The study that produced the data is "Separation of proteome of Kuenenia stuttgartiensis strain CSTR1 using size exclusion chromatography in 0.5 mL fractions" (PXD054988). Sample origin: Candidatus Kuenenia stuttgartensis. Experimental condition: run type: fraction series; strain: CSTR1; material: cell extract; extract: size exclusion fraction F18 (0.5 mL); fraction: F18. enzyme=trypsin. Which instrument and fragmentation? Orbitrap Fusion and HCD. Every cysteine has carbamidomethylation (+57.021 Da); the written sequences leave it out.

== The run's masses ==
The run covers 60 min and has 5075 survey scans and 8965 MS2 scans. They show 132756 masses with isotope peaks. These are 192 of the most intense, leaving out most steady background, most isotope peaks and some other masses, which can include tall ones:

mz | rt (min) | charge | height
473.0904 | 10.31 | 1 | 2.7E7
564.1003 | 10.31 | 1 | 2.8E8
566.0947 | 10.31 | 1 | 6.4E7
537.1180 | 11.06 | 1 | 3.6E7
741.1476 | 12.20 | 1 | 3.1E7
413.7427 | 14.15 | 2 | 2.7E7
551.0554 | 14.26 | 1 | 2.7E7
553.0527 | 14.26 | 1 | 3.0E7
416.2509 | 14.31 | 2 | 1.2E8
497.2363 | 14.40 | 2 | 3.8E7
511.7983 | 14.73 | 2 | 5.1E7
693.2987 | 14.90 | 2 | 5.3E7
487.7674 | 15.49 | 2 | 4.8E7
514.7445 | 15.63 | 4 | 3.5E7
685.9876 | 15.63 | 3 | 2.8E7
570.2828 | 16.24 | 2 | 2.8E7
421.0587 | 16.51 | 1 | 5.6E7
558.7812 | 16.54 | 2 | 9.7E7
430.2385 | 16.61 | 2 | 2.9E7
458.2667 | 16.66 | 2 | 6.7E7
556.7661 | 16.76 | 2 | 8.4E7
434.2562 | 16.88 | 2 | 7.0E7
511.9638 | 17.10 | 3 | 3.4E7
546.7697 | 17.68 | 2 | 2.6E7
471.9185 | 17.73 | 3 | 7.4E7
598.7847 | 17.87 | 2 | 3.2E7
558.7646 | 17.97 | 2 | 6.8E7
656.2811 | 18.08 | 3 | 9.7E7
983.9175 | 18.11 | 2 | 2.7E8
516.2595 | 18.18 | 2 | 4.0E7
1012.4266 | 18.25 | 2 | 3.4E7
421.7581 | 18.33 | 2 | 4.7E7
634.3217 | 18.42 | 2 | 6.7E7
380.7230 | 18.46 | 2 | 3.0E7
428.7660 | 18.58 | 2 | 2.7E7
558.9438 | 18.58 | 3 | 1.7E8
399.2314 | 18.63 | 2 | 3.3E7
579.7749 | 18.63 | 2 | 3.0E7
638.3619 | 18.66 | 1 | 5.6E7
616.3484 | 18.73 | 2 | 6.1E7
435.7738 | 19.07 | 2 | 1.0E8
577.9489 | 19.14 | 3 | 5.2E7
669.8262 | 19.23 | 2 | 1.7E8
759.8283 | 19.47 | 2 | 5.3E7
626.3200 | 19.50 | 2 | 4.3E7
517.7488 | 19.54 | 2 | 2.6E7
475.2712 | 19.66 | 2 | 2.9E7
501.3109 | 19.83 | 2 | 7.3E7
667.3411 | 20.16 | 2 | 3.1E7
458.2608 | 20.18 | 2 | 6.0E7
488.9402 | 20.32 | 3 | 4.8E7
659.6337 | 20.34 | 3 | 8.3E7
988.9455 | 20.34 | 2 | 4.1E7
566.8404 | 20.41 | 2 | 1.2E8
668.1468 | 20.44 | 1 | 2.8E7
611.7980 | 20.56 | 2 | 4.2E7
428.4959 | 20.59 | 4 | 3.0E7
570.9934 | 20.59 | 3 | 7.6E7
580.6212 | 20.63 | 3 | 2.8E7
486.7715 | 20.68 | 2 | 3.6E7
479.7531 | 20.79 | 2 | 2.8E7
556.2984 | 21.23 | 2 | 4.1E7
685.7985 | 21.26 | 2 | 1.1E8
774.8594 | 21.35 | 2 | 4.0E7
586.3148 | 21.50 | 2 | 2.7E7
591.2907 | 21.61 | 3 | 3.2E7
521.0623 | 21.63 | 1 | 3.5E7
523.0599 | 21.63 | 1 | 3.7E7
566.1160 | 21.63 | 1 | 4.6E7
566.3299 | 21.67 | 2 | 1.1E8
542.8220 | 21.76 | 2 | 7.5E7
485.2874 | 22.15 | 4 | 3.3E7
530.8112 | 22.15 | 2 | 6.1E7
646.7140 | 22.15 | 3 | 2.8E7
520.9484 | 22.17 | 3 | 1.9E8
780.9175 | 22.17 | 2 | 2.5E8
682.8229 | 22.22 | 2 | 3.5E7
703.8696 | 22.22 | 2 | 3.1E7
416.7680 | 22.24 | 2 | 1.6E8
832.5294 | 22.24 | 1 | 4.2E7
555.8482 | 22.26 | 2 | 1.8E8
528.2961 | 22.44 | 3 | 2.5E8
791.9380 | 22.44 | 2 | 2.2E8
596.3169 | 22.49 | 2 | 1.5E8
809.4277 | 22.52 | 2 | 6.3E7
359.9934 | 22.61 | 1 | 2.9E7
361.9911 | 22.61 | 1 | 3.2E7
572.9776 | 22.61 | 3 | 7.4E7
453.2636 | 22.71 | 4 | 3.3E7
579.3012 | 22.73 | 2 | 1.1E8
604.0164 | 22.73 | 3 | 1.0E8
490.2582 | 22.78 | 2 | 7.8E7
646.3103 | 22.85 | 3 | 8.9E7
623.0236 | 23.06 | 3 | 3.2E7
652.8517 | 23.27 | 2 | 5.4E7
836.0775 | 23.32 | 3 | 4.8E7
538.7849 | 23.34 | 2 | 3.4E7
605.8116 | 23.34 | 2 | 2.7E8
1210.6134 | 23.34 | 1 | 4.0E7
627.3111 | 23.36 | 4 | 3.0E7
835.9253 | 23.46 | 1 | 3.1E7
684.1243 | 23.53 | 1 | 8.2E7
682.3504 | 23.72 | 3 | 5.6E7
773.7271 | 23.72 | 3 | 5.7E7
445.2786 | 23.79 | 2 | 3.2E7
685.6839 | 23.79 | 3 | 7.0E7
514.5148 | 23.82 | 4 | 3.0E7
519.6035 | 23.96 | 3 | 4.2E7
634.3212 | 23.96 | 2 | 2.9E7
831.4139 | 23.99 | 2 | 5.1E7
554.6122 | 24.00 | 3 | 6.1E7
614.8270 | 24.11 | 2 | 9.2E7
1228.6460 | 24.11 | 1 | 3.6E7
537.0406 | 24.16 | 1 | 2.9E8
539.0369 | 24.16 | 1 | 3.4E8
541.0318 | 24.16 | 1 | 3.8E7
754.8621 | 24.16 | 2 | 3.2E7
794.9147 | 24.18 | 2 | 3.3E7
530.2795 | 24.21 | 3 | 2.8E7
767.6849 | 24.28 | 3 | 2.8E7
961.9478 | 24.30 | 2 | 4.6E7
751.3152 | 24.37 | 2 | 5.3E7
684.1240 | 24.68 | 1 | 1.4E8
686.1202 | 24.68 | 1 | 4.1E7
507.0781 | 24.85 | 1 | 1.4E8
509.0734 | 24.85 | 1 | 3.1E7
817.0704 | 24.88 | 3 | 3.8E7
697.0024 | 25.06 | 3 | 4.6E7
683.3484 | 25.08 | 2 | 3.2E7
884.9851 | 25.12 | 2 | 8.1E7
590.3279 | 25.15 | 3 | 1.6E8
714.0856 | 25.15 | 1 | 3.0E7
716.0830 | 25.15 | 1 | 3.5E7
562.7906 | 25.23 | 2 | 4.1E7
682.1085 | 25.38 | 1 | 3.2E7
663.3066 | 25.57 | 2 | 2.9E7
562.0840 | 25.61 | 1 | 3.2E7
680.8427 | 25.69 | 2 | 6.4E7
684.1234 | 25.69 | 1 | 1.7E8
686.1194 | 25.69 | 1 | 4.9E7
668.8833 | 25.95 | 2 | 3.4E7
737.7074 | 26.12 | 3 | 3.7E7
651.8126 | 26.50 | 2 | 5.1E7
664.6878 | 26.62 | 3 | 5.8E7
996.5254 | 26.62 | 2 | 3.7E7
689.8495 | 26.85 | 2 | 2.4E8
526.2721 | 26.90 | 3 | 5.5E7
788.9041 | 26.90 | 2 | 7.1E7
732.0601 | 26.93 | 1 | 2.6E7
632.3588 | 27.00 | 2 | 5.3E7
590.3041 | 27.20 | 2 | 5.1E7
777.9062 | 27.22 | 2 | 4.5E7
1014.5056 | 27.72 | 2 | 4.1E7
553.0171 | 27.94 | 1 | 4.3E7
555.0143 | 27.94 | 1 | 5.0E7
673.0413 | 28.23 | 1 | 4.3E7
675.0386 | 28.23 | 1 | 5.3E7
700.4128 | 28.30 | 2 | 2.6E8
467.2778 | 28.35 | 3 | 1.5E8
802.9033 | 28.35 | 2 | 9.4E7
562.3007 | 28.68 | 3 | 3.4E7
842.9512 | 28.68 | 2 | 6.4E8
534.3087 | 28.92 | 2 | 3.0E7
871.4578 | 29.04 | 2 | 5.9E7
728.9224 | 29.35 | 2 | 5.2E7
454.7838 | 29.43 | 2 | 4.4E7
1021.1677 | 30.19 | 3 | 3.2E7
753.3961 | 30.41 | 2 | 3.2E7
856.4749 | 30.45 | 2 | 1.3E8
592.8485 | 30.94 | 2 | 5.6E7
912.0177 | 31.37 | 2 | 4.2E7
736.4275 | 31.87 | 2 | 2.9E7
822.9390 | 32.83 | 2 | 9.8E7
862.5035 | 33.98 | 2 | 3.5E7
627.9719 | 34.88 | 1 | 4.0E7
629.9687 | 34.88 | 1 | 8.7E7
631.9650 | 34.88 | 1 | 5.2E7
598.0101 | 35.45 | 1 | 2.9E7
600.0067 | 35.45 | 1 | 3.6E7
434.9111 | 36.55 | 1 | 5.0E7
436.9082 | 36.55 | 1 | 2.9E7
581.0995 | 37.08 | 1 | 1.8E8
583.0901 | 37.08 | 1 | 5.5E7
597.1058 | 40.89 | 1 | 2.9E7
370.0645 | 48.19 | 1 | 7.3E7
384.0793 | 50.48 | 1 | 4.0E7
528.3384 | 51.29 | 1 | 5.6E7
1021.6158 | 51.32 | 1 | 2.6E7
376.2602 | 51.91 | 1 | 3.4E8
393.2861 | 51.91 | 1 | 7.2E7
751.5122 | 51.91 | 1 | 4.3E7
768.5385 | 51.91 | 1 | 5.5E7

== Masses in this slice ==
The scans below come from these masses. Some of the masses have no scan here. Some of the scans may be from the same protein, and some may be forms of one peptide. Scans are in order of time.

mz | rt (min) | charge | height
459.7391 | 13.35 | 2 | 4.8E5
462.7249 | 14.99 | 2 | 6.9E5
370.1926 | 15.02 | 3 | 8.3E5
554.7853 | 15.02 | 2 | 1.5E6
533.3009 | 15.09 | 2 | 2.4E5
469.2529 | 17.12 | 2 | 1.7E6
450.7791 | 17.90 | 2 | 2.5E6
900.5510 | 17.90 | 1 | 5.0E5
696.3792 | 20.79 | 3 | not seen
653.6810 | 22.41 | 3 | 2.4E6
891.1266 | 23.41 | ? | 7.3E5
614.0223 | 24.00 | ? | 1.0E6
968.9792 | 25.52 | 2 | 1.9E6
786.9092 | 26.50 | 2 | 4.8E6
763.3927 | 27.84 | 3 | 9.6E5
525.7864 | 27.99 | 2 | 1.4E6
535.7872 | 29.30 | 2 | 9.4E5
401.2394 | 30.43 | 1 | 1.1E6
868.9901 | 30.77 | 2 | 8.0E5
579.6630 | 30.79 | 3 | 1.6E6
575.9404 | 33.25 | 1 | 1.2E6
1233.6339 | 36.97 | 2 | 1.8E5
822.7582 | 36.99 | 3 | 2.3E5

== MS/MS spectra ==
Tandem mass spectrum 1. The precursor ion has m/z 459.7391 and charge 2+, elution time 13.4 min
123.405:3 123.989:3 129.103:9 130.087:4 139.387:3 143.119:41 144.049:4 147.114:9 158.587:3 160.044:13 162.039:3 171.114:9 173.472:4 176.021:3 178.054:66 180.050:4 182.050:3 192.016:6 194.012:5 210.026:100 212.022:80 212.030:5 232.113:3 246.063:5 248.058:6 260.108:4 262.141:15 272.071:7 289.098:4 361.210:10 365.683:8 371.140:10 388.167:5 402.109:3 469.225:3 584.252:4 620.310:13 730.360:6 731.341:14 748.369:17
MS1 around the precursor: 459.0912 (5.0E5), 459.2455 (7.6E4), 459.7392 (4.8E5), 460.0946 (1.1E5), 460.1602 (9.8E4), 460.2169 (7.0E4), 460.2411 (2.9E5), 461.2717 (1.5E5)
Potential peptides: {"AVQCVVDK": "confident, 99%"}
Protein: Chaperonin GroEL (groEL, Q1PXW0, Kuenenia stuttgartiensis)
Peak labels: {"147.11": "y1", "262.14": "y2", "361.21": "y3", "620.31": "y5", "748.37": "y6", "171.11": "b2", "129.10": "y1-H2O", "130.09": "y1-NH3", "730.36": "y6-H2O", "731.34": "y6-NH3", "365.68": "y6-H2O++", "143.12": "a2", "388.17": "int VQC"}

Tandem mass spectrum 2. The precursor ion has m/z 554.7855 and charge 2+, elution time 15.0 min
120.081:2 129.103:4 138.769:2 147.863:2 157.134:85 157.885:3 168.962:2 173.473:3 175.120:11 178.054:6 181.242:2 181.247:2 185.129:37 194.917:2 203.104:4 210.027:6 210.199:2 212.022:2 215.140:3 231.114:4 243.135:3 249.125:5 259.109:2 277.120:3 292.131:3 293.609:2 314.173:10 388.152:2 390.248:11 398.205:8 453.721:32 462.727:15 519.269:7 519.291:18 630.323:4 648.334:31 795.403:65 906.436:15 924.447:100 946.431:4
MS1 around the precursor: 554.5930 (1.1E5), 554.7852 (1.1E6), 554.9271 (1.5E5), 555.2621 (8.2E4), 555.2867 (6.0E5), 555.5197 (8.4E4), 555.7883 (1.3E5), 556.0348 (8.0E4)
Potential peptides: {"AIEFEESKR": "confident, 99%"}
Protein: 3-hydroxyacyl-[acyl-carrier-protein] dehydratase (fabZ, Q1Q2X5, Kuenenia stuttgartiensis)
Peak labels: {"175.12": "y1", "390.25": "y3", "519.29": "y4", "648.33": "y5", "795.40": "y6", "398.21": "y6++", "924.45": "y7", "462.73": "y7++", "519.27": "y8++", "185.13": "b2", "314.17": "b3", "630.32": "y5-H2O", "906.44": "y7-H2O", "453.72": "y7-H2O++", "157.13": "a2", "215.14": "int IE-CO", "243.14": "int IE", "249.13": "int EF-CO", "259.11": "int EF-H2O", "277.12": "int EF", "120.08": "imm F"}

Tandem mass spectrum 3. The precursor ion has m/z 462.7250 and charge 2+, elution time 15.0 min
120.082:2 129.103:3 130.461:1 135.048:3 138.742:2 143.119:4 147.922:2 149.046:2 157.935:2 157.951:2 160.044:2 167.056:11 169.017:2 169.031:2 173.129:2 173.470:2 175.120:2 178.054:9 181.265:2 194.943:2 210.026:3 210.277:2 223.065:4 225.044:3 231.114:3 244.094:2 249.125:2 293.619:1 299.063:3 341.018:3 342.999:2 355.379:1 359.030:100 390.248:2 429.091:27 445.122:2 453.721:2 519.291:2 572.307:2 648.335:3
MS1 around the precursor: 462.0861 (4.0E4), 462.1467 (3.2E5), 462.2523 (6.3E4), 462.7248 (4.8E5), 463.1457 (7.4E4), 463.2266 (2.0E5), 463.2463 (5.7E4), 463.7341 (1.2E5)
Against scan 2, this peptide measures about 184.12 Da lighter. The two peak together, so the shorter may have broken off the longer in the ion source. Recurring here: that scan's y1, y3, y4 and y5.
Potential peptides: {"EFEESKR": "likely, 70%"}
Protein: 3-hydroxyacyl-[acyl-carrier-protein] dehydratase (fabZ, Q1Q2X5, Kuenenia stuttgartiensis), if the peptide is right
Peak labels: {"175.12": "y1", "390.25": "y3", "519.29": "y4", "648.34": "y5", "249.13": "a2", "453.72": "parent-H2O++", "120.08": "imm F"}

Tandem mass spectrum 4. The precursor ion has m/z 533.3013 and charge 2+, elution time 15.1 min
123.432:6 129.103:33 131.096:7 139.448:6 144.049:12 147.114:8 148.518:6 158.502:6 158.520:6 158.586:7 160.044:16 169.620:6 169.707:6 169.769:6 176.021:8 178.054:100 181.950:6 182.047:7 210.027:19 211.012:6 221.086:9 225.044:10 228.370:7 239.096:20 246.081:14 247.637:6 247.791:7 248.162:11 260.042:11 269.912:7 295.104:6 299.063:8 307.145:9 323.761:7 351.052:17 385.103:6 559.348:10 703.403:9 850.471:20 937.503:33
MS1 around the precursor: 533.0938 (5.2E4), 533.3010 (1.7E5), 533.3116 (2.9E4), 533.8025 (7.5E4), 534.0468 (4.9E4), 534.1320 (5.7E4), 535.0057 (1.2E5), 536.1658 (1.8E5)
Potential peptides: {"KSFGSPTITK": "confident, 99%"}
Protein: Chaperonin GroEL (groEL, Q1PXW0, Kuenenia stuttgartiensis)
Peak labels: {"147.11": "y1", "248.16": "y2", "559.35": "y5", "703.40": "y7", "850.47": "y8", "937.50": "y9", "129.10": "y1-H2O"}

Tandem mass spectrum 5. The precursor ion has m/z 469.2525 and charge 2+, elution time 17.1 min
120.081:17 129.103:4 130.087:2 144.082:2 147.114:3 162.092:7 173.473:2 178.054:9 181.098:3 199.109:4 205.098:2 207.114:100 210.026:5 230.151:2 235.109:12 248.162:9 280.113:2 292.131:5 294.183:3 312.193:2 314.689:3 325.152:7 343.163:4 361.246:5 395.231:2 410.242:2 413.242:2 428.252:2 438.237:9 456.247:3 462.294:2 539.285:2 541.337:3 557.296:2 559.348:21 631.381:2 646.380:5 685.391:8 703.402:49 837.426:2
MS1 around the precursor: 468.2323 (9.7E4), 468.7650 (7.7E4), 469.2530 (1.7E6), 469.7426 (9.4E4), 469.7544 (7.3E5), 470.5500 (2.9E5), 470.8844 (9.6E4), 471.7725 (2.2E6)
Relative to scan 4, the neutral mass is about 128.10 Da lighter. The peaks in common include scan 4's y1, y2, y5 and y7.
Potential peptides: {"SFGSPTITK": "confident, 99%"}
Protein: Chaperonin GroEL (groEL, Q1PXW0, Kuenenia stuttgartiensis)
Peak labels: {"147.11": "y1", "248.16": "y2", "361.25": "y3", "462.29": "y4", "559.35": "y5", "646.38": "y6", "703.40": "y7", "235.11": "b2", "292.13": "b3", "129.10": "y1-H2O", "130.09": "y1-NH3", "230.15": "y2-H2O", "541.34": "y5-H2O", "314.69": "y6-H2O++", "685.39": "y7-H2O", "207.11": "a2", "181.10": "int PT-H2O", "199.11": "int PT", "205.10": "int FG", "294.18": "int PTI-H2O", "312.19": "int PTI", "343.16": "int GSPT", "413.24": "int PTIT", "120.08": "imm F"}

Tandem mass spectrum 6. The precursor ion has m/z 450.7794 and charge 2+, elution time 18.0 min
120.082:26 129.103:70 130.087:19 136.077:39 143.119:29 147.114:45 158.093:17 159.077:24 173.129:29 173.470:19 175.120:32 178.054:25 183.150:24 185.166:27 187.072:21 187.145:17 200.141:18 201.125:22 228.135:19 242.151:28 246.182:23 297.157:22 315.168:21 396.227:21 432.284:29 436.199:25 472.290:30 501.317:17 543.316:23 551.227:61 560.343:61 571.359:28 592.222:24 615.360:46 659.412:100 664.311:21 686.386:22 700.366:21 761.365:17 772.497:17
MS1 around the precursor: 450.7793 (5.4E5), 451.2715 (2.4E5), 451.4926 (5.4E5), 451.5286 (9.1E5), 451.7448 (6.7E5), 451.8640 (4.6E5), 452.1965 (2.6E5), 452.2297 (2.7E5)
Potential peptides: {"GAIVQSVVK": "confident, 99%"}
Protein: 3-hydroxyacyl-[acyl-carrier-protein] dehydratase (fabZ, Q1Q2X5, Kuenenia stuttgartiensis)
Peak labels: {"147.11": "y1", "246.18": "y2", "432.28": "y4", "560.34": "y5", "659.41": "y6", "772.50": "y7", "242.15": "b3", "129.10": "y1-H2O", "130.09": "y1-NH3", "543.32": "y5-NH3", "297.16": "int VQS-H2O", "315.17": "int VQS"}

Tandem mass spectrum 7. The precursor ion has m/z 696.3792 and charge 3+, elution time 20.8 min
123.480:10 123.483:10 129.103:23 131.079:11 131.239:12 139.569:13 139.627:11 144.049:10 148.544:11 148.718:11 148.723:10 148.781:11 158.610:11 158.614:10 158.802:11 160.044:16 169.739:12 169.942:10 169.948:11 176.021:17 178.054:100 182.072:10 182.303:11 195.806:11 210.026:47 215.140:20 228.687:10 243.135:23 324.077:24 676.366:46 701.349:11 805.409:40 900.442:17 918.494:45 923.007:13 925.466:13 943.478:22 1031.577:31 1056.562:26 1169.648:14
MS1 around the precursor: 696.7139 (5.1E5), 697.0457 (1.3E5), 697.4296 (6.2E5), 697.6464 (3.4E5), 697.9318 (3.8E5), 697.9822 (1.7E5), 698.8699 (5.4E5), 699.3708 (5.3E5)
Potential peptides: {"IEIDKENTIIIEGAGESKK": "probable, 90%"}
Protein: Chaperonin GroEL (groEL, Q1PXW0, Kuenenia stuttgartiensis)
Peak labels: {"676.37": "y7", "805.41": "y8", "918.49": "y9", "1031.58": "y10", "923.01": "y17++", "243.14": "b2", "943.48": "b8", "1056.56": "b9", "1169.65": "b10", "129.10": "y1-H2O", "925.47": "b8-H2O", "215.14": "a2"}

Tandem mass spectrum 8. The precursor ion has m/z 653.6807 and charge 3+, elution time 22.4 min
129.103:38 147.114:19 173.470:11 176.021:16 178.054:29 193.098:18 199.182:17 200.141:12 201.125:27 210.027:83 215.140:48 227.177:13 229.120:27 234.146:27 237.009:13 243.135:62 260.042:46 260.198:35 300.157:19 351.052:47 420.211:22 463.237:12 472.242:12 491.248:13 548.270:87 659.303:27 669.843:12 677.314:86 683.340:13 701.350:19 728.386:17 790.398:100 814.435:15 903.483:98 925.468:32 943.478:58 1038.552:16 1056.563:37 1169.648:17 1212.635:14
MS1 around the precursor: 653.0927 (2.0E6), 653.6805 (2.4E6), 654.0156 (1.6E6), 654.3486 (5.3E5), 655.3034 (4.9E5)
Relative to scan 7, the neutral mass is about 128.10 Da lighter. Recurring here: that scan's b2, b8, b9 and b10. Shifted by that mass: that scan's y7 to 548.27 (y6 here), y8 to 677.31 (y7 here), y9 to 790.40 (y8 here), y10 to 903.48 (y9 here).
Potential peptides: {"IEIDKENTIIIEGAGESK": "confident, 99%"}
Protein: Chaperonin GroEL (groEL, Q1PXW0, Kuenenia stuttgartiensis)
Peak labels: {"147.11": "y1", "234.15": "y2", "420.21": "y4", "491.25": "y5", "548.27": "y6", "677.31": "y7", "790.40": "y8", "903.48": "y9", "243.14": "b2", "728.39": "b6", "943.48": "b8", "472.24": "b8++", "1056.56": "b9", "1169.65": "b10", "129.10": "y1-H2O", "659.30": "y7-H2O", "925.47": "b8-H2O", "463.24": "b8-H2O++", "1038.55": "b9-H2O", "215.14": "a2", "199.18": "int II-CO", "201.13": "int ID-CO", "227.18": "int II", "229.12": "int ID", "300.16": "int IEG"}

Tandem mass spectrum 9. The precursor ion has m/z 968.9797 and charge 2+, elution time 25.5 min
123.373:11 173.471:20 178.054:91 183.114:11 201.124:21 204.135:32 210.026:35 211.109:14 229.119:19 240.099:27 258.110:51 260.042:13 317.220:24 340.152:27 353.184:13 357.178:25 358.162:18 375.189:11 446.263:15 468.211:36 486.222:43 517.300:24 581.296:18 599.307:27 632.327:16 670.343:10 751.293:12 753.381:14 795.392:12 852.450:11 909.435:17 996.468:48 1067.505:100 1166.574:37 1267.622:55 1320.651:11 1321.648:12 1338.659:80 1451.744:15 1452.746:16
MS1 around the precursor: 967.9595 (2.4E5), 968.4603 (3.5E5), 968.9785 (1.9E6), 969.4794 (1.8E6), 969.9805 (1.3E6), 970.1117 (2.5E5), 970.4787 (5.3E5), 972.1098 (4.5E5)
Potential peptides: {"EVEQIATVASNYDAEIGK": "confident, 99%"}
Protein: Chaperonin GroEL (groEL, Q1PXW0, Kuenenia stuttgartiensis)
Peak labels: {"204.14": "y2", "317.22": "y3", "446.26": "y4", "517.30": "y5", "632.33": "y6", "795.39": "y7", "909.44": "y8", "996.47": "y9", "1067.51": "y10", "1166.57": "y11", "1267.62": "y12", "1338.66": "y13", "1451.74": "y14", "229.12": "b2", "358.16": "b3", "486.22": "b4", "599.31": "b5", "670.34": "b6", "1320.65": "y13-H2O", "211.11": "b2-H2O", "340.15": "b3-H2O", "468.21": "b4-H2O", "581.30": "b5-H2O", "753.38": "b7-H2O", "852.45": "b8-H2O", "201.12": "a2", "240.10": "int EQ-H2O", "258.11": "int EQ", "357.18": "int VEQ", "1321.65": "y13-H2O isotope", "1452.75": "y14 isotope"}

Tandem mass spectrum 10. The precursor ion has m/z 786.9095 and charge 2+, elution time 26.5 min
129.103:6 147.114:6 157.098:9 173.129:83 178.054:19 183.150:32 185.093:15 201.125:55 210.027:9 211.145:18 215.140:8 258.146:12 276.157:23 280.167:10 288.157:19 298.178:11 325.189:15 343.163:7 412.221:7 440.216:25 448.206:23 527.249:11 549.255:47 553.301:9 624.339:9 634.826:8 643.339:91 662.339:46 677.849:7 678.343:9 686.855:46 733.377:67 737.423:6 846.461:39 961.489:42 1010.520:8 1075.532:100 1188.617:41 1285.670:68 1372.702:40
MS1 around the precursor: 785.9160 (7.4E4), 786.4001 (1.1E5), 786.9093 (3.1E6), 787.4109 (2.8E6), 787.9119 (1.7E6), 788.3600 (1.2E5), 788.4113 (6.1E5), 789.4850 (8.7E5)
Potential peptides: {"SISPLNDLALTGDEK": "confident, 99%"}
Protein: Chaperonin GroEL (groEL, Q1PXW0, Kuenenia stuttgartiensis)
Peak labels: {"147.11": "y1", "276.16": "y2", "448.21": "y4", "549.26": "y5", "662.34": "y6", "733.38": "y7", "846.46": "y8", "961.49": "y9", "1075.53": "y10", "1188.62": "y11", "1285.67": "y12", "643.34": "y12++", "1372.70": "y13", "686.86": "y13++", "201.13": "b2", "288.16": "b3", "129.10": "y1-H2O", "258.15": "y2-H2O", "634.83": "y12-NH3++", "677.85": "y13-H2O++", "678.34": "y13-NH3++", "173.13": "a2", "157.10": "int SP-CO", "183.15": "int PL-CO", "185.09": "int SP", "211.15": "int PL", "215.14": "int LT", "280.17": "int ISP-H2O", "298.18": "int ISP", "325.19": "int PLN", "343.16": "int LND", "412.22": "int SPLN", "440.22": "int PLND", "553.30": "int PLNDL", "624.34": "int PLNDLA"}

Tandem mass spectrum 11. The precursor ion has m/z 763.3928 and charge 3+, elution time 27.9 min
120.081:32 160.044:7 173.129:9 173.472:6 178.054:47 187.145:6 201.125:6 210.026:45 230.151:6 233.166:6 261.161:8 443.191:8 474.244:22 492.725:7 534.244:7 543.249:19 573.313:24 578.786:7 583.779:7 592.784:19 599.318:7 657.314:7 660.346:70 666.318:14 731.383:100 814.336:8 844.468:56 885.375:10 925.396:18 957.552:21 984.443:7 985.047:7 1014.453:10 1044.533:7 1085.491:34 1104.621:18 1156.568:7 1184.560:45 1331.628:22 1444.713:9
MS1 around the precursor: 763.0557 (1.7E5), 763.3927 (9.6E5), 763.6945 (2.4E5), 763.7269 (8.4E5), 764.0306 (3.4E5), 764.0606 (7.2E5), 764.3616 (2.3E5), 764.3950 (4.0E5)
Potential peptides: {"SLPSRNDEDAVFLLASVNNAR": "confident, 99%"}
Protein: 3-hydroxyacyl-[acyl-carrier-protein] dehydratase (fabZ, Q1Q2X5, Kuenenia stuttgartiensis)
Peak labels: {"474.24": "y4", "573.31": "y5", "660.35": "y6", "731.38": "y7", "844.47": "y8", "957.55": "y9", "1104.62": "y10", "1044.53": "y19++", "201.13": "b2", "1014.45": "b9", "1085.49": "b10", "543.25": "b10++", "1184.56": "b11", "592.78": "b11++", "1331.63": "b12", "666.32": "b12++", "1444.71": "b13", "534.24": "b10-H2O++", "583.78": "b11-H2O++", "657.31": "b12-H2O++", "173.13": "a2", "1156.57": "a11", "233.17": "int FL-CO", "261.16": "int FL", "120.08": "imm F"}

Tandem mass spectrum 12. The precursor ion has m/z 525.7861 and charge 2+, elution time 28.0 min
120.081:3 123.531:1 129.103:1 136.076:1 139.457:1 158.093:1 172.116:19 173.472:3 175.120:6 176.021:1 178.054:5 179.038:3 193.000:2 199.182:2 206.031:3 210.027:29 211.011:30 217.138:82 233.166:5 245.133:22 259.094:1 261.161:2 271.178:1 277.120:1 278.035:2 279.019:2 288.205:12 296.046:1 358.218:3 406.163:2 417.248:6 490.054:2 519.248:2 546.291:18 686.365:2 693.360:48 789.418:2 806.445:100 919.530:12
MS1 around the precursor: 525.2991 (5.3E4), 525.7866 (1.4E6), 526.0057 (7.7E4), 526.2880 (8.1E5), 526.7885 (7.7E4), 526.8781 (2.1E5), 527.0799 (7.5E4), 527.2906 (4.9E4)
Potential peptides: {"MILFEEIR": "confident, 99%"}
Protein: 3-hydroxyacyl-[acyl-carrier-protein] dehydratase (fabZ, Q1Q2X5, Kuenenia stuttgartiensis)
Peak labels: {"175.12": "y1", "288.21": "y2", "417.25": "y3", "546.29": "y4", "693.36": "y5", "806.45": "y6", "919.53": "y7", "245.13": "b2", "358.22": "b3", "158.09": "y1-NH3", "271.18": "y2-NH3", "789.42": "y6-NH3", "217.14": "a2", "233.17": "int LF-CO", "259.09": "int EE", "261.16": "int LF", "277.12": "int FE", "406.16": "int FEE", "519.25": "int LFEE", "120.08": "imm F"}

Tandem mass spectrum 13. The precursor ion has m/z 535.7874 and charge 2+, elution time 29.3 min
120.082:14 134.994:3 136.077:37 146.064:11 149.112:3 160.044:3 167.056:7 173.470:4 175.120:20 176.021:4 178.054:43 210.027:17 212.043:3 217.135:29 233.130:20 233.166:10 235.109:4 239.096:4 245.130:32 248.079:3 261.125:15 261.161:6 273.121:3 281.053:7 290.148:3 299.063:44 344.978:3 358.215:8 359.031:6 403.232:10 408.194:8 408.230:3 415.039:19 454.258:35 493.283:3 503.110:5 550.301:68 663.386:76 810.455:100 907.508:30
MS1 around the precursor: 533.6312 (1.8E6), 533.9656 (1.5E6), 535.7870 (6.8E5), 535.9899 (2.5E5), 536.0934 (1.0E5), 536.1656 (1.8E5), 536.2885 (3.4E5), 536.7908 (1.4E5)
Potential peptides: {"YPFIFIDR": "confident, 99%"}
Protein: 3-hydroxyacyl-[acyl-carrier-protein] dehydratase (fabZ, Q1Q2X5, Kuenenia stuttgartiensis)
Peak labels: {"175.12": "y1", "290.15": "y2", "403.23": "y3", "550.30": "y4", "663.39": "y5", "810.46": "y6", "907.51": "y7", "454.26": "y7++", "261.13": "b2", "408.19": "b3", "273.12": "y2-NH3", "233.13": "a2", "217.14": "int PF-CO", "233.17": "int FI-CO", "245.13": "int PF", "261.16": "int FI", "358.22": "int PFI", "408.23": "int FIF", "120.08": "imm F", "136.08": "imm Y"}

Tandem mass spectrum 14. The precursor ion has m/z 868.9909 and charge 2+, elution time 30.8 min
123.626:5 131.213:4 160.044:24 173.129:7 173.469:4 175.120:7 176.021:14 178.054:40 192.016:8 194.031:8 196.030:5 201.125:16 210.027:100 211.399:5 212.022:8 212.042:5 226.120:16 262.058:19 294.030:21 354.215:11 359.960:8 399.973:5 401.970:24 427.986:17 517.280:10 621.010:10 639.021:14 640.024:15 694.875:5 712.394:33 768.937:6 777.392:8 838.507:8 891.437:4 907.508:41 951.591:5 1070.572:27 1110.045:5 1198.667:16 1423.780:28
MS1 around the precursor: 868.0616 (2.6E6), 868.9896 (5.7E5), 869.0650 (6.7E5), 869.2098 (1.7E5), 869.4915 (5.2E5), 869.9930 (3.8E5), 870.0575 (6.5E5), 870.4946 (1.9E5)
Potential peptides: {"SLLPQKYPFIFIDR": "probable, 90%"}
Protein: 3-hydroxyacyl-[acyl-carrier-protein] dehydratase (fabZ, Q1Q2X5, Kuenenia stuttgartiensis)
Peak labels: {"175.12": "y1", "907.51": "y7", "1070.57": "y8", "1198.67": "y9", "1423.78": "y11", "712.39": "y11++", "768.94": "y12++", "201.13": "b2", "173.13": "a2", "354.22": "int PQK", "517.28": "int PQKY"}
Probable second peptide in the scan: KLLSPDIAIVTTPGGWISDKTESGINPGEGYVR, charge 4, m/z 868.46; its peaks: y7 777.39, b8 838.51, y8 891.44, b9 951.59

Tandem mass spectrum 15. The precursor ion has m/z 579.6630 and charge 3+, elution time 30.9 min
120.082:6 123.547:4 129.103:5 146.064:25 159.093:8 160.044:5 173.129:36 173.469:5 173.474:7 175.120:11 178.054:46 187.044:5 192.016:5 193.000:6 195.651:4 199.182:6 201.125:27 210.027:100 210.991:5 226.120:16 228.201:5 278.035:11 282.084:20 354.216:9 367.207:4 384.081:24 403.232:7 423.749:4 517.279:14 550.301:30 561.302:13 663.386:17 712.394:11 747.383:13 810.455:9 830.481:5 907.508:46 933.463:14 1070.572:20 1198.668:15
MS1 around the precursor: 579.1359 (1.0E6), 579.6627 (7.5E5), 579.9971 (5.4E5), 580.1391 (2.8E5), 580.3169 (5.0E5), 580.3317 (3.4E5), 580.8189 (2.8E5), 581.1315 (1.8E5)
Same neutral mass as scan 14, at another charge and at about the same time. Recurring here: scan 14's b2, y1, y7, y8, y9 and y11++.
Potential peptides: {"SLLPQKYPFIFIDR": "confident, 99%"}
Protein: 3-hydroxyacyl-[acyl-carrier-protein] dehydratase (fabZ, Q1Q2X5, Kuenenia stuttgartiensis)
Peak labels: {"175.12": "y1", "403.23": "y3", "550.30": "y4", "663.39": "y5", "810.46": "y6", "907.51": "y7", "1070.57": "y8", "1198.67": "y9", "712.39": "y11++", "201.13": "b2", "830.48": "b7", "173.13": "a2", "354.22": "int PQK", "517.28": "int PQKY", "120.08": "imm F"}

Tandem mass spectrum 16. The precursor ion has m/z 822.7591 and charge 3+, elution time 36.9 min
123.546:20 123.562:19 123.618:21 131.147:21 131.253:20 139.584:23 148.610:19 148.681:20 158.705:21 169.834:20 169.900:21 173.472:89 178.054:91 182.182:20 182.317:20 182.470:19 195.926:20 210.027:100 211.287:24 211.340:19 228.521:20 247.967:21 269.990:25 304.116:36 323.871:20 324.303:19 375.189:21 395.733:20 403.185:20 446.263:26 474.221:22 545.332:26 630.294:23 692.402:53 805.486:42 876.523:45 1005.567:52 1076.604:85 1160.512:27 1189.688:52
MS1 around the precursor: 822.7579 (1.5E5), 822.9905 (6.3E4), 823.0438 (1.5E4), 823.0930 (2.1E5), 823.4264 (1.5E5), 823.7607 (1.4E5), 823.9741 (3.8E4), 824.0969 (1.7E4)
Potential peptides: {"TSDVAGDGTTTATVLAEAIFVEGLK": "probable, 90%"}
Protein: Chaperonin GroEL (groEL, Q1PXW0, Kuenenia stuttgartiensis)
Peak labels: {"446.26": "y4", "545.33": "y5", "692.40": "y6", "805.49": "y7", "876.52": "y8", "1005.57": "y9", "1076.60": "y10", "1189.69": "y11", "304.12": "b3", "403.19": "b4", "474.22": "b5", "1160.51": "b13-H2O", "375.19": "a4"}

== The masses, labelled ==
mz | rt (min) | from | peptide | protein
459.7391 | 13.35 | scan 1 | AVQCVVDK | groEL
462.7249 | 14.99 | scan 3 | EFEESKR (uncertain) | fabZ, if the peptide is right
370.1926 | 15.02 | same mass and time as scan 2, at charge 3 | AIEFEESKR | fabZ
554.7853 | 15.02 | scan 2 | AIEFEESKR | fabZ
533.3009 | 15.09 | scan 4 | KSFGSPTITK | groEL
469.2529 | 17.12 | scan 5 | SFGSPTITK | groEL
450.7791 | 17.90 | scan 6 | GAIVQSVVK | fabZ
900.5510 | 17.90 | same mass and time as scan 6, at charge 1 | GAIVQSVVK | fabZ
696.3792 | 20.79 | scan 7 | IEIDKENTIIIEGAGESKK | groEL
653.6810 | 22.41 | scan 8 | IEIDKENTIIIEGAGESK | groEL
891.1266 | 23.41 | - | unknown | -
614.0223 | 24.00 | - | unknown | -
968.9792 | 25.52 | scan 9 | EVEQIATVASNYDAEIGK | groEL
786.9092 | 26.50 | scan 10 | SISPLNDLALTGDEK | groEL
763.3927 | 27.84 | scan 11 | SLPSRNDEDAVFLLASVNNAR | fabZ
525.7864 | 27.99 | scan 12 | MILFEEIR | fabZ
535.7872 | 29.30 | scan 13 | YPFIFIDR | fabZ
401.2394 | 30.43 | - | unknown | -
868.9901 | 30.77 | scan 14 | SLLPQKYPFIFIDR | fabZ
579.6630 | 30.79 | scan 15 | SLLPQKYPFIFIDR | fabZ
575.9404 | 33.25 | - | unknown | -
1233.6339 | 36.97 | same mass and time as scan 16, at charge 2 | TSDVAGDGTTTATVLAEAIFVEGLK | groEL
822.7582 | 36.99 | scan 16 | TSDVAGDGTTTATVLAEAIFVEGLK | groEL

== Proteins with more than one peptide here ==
- Scans 1, 4, 5, 7, 8, 9, 10 and 16: 8 peptides of Chaperonin GroEL (groEL, Q1PXW0, Kuenenia stuttgartiensis). These scans cover residues 84-93, 123-147, 165-172, 185-202, 365-383 and 464-478 of its 587 residues.
- Scans 2, 6, 11, 12, 13, 14 and 15: 6 peptides of 3-hydroxyacyl-[acyl-carrier-protein] dehydratase (fabZ, Q1Q2X5, Kuenenia stuttgartiensis). These scans cover residues 1-31, 75-95 and 119-127 of its 149 residues. Scan 3 may belong here too.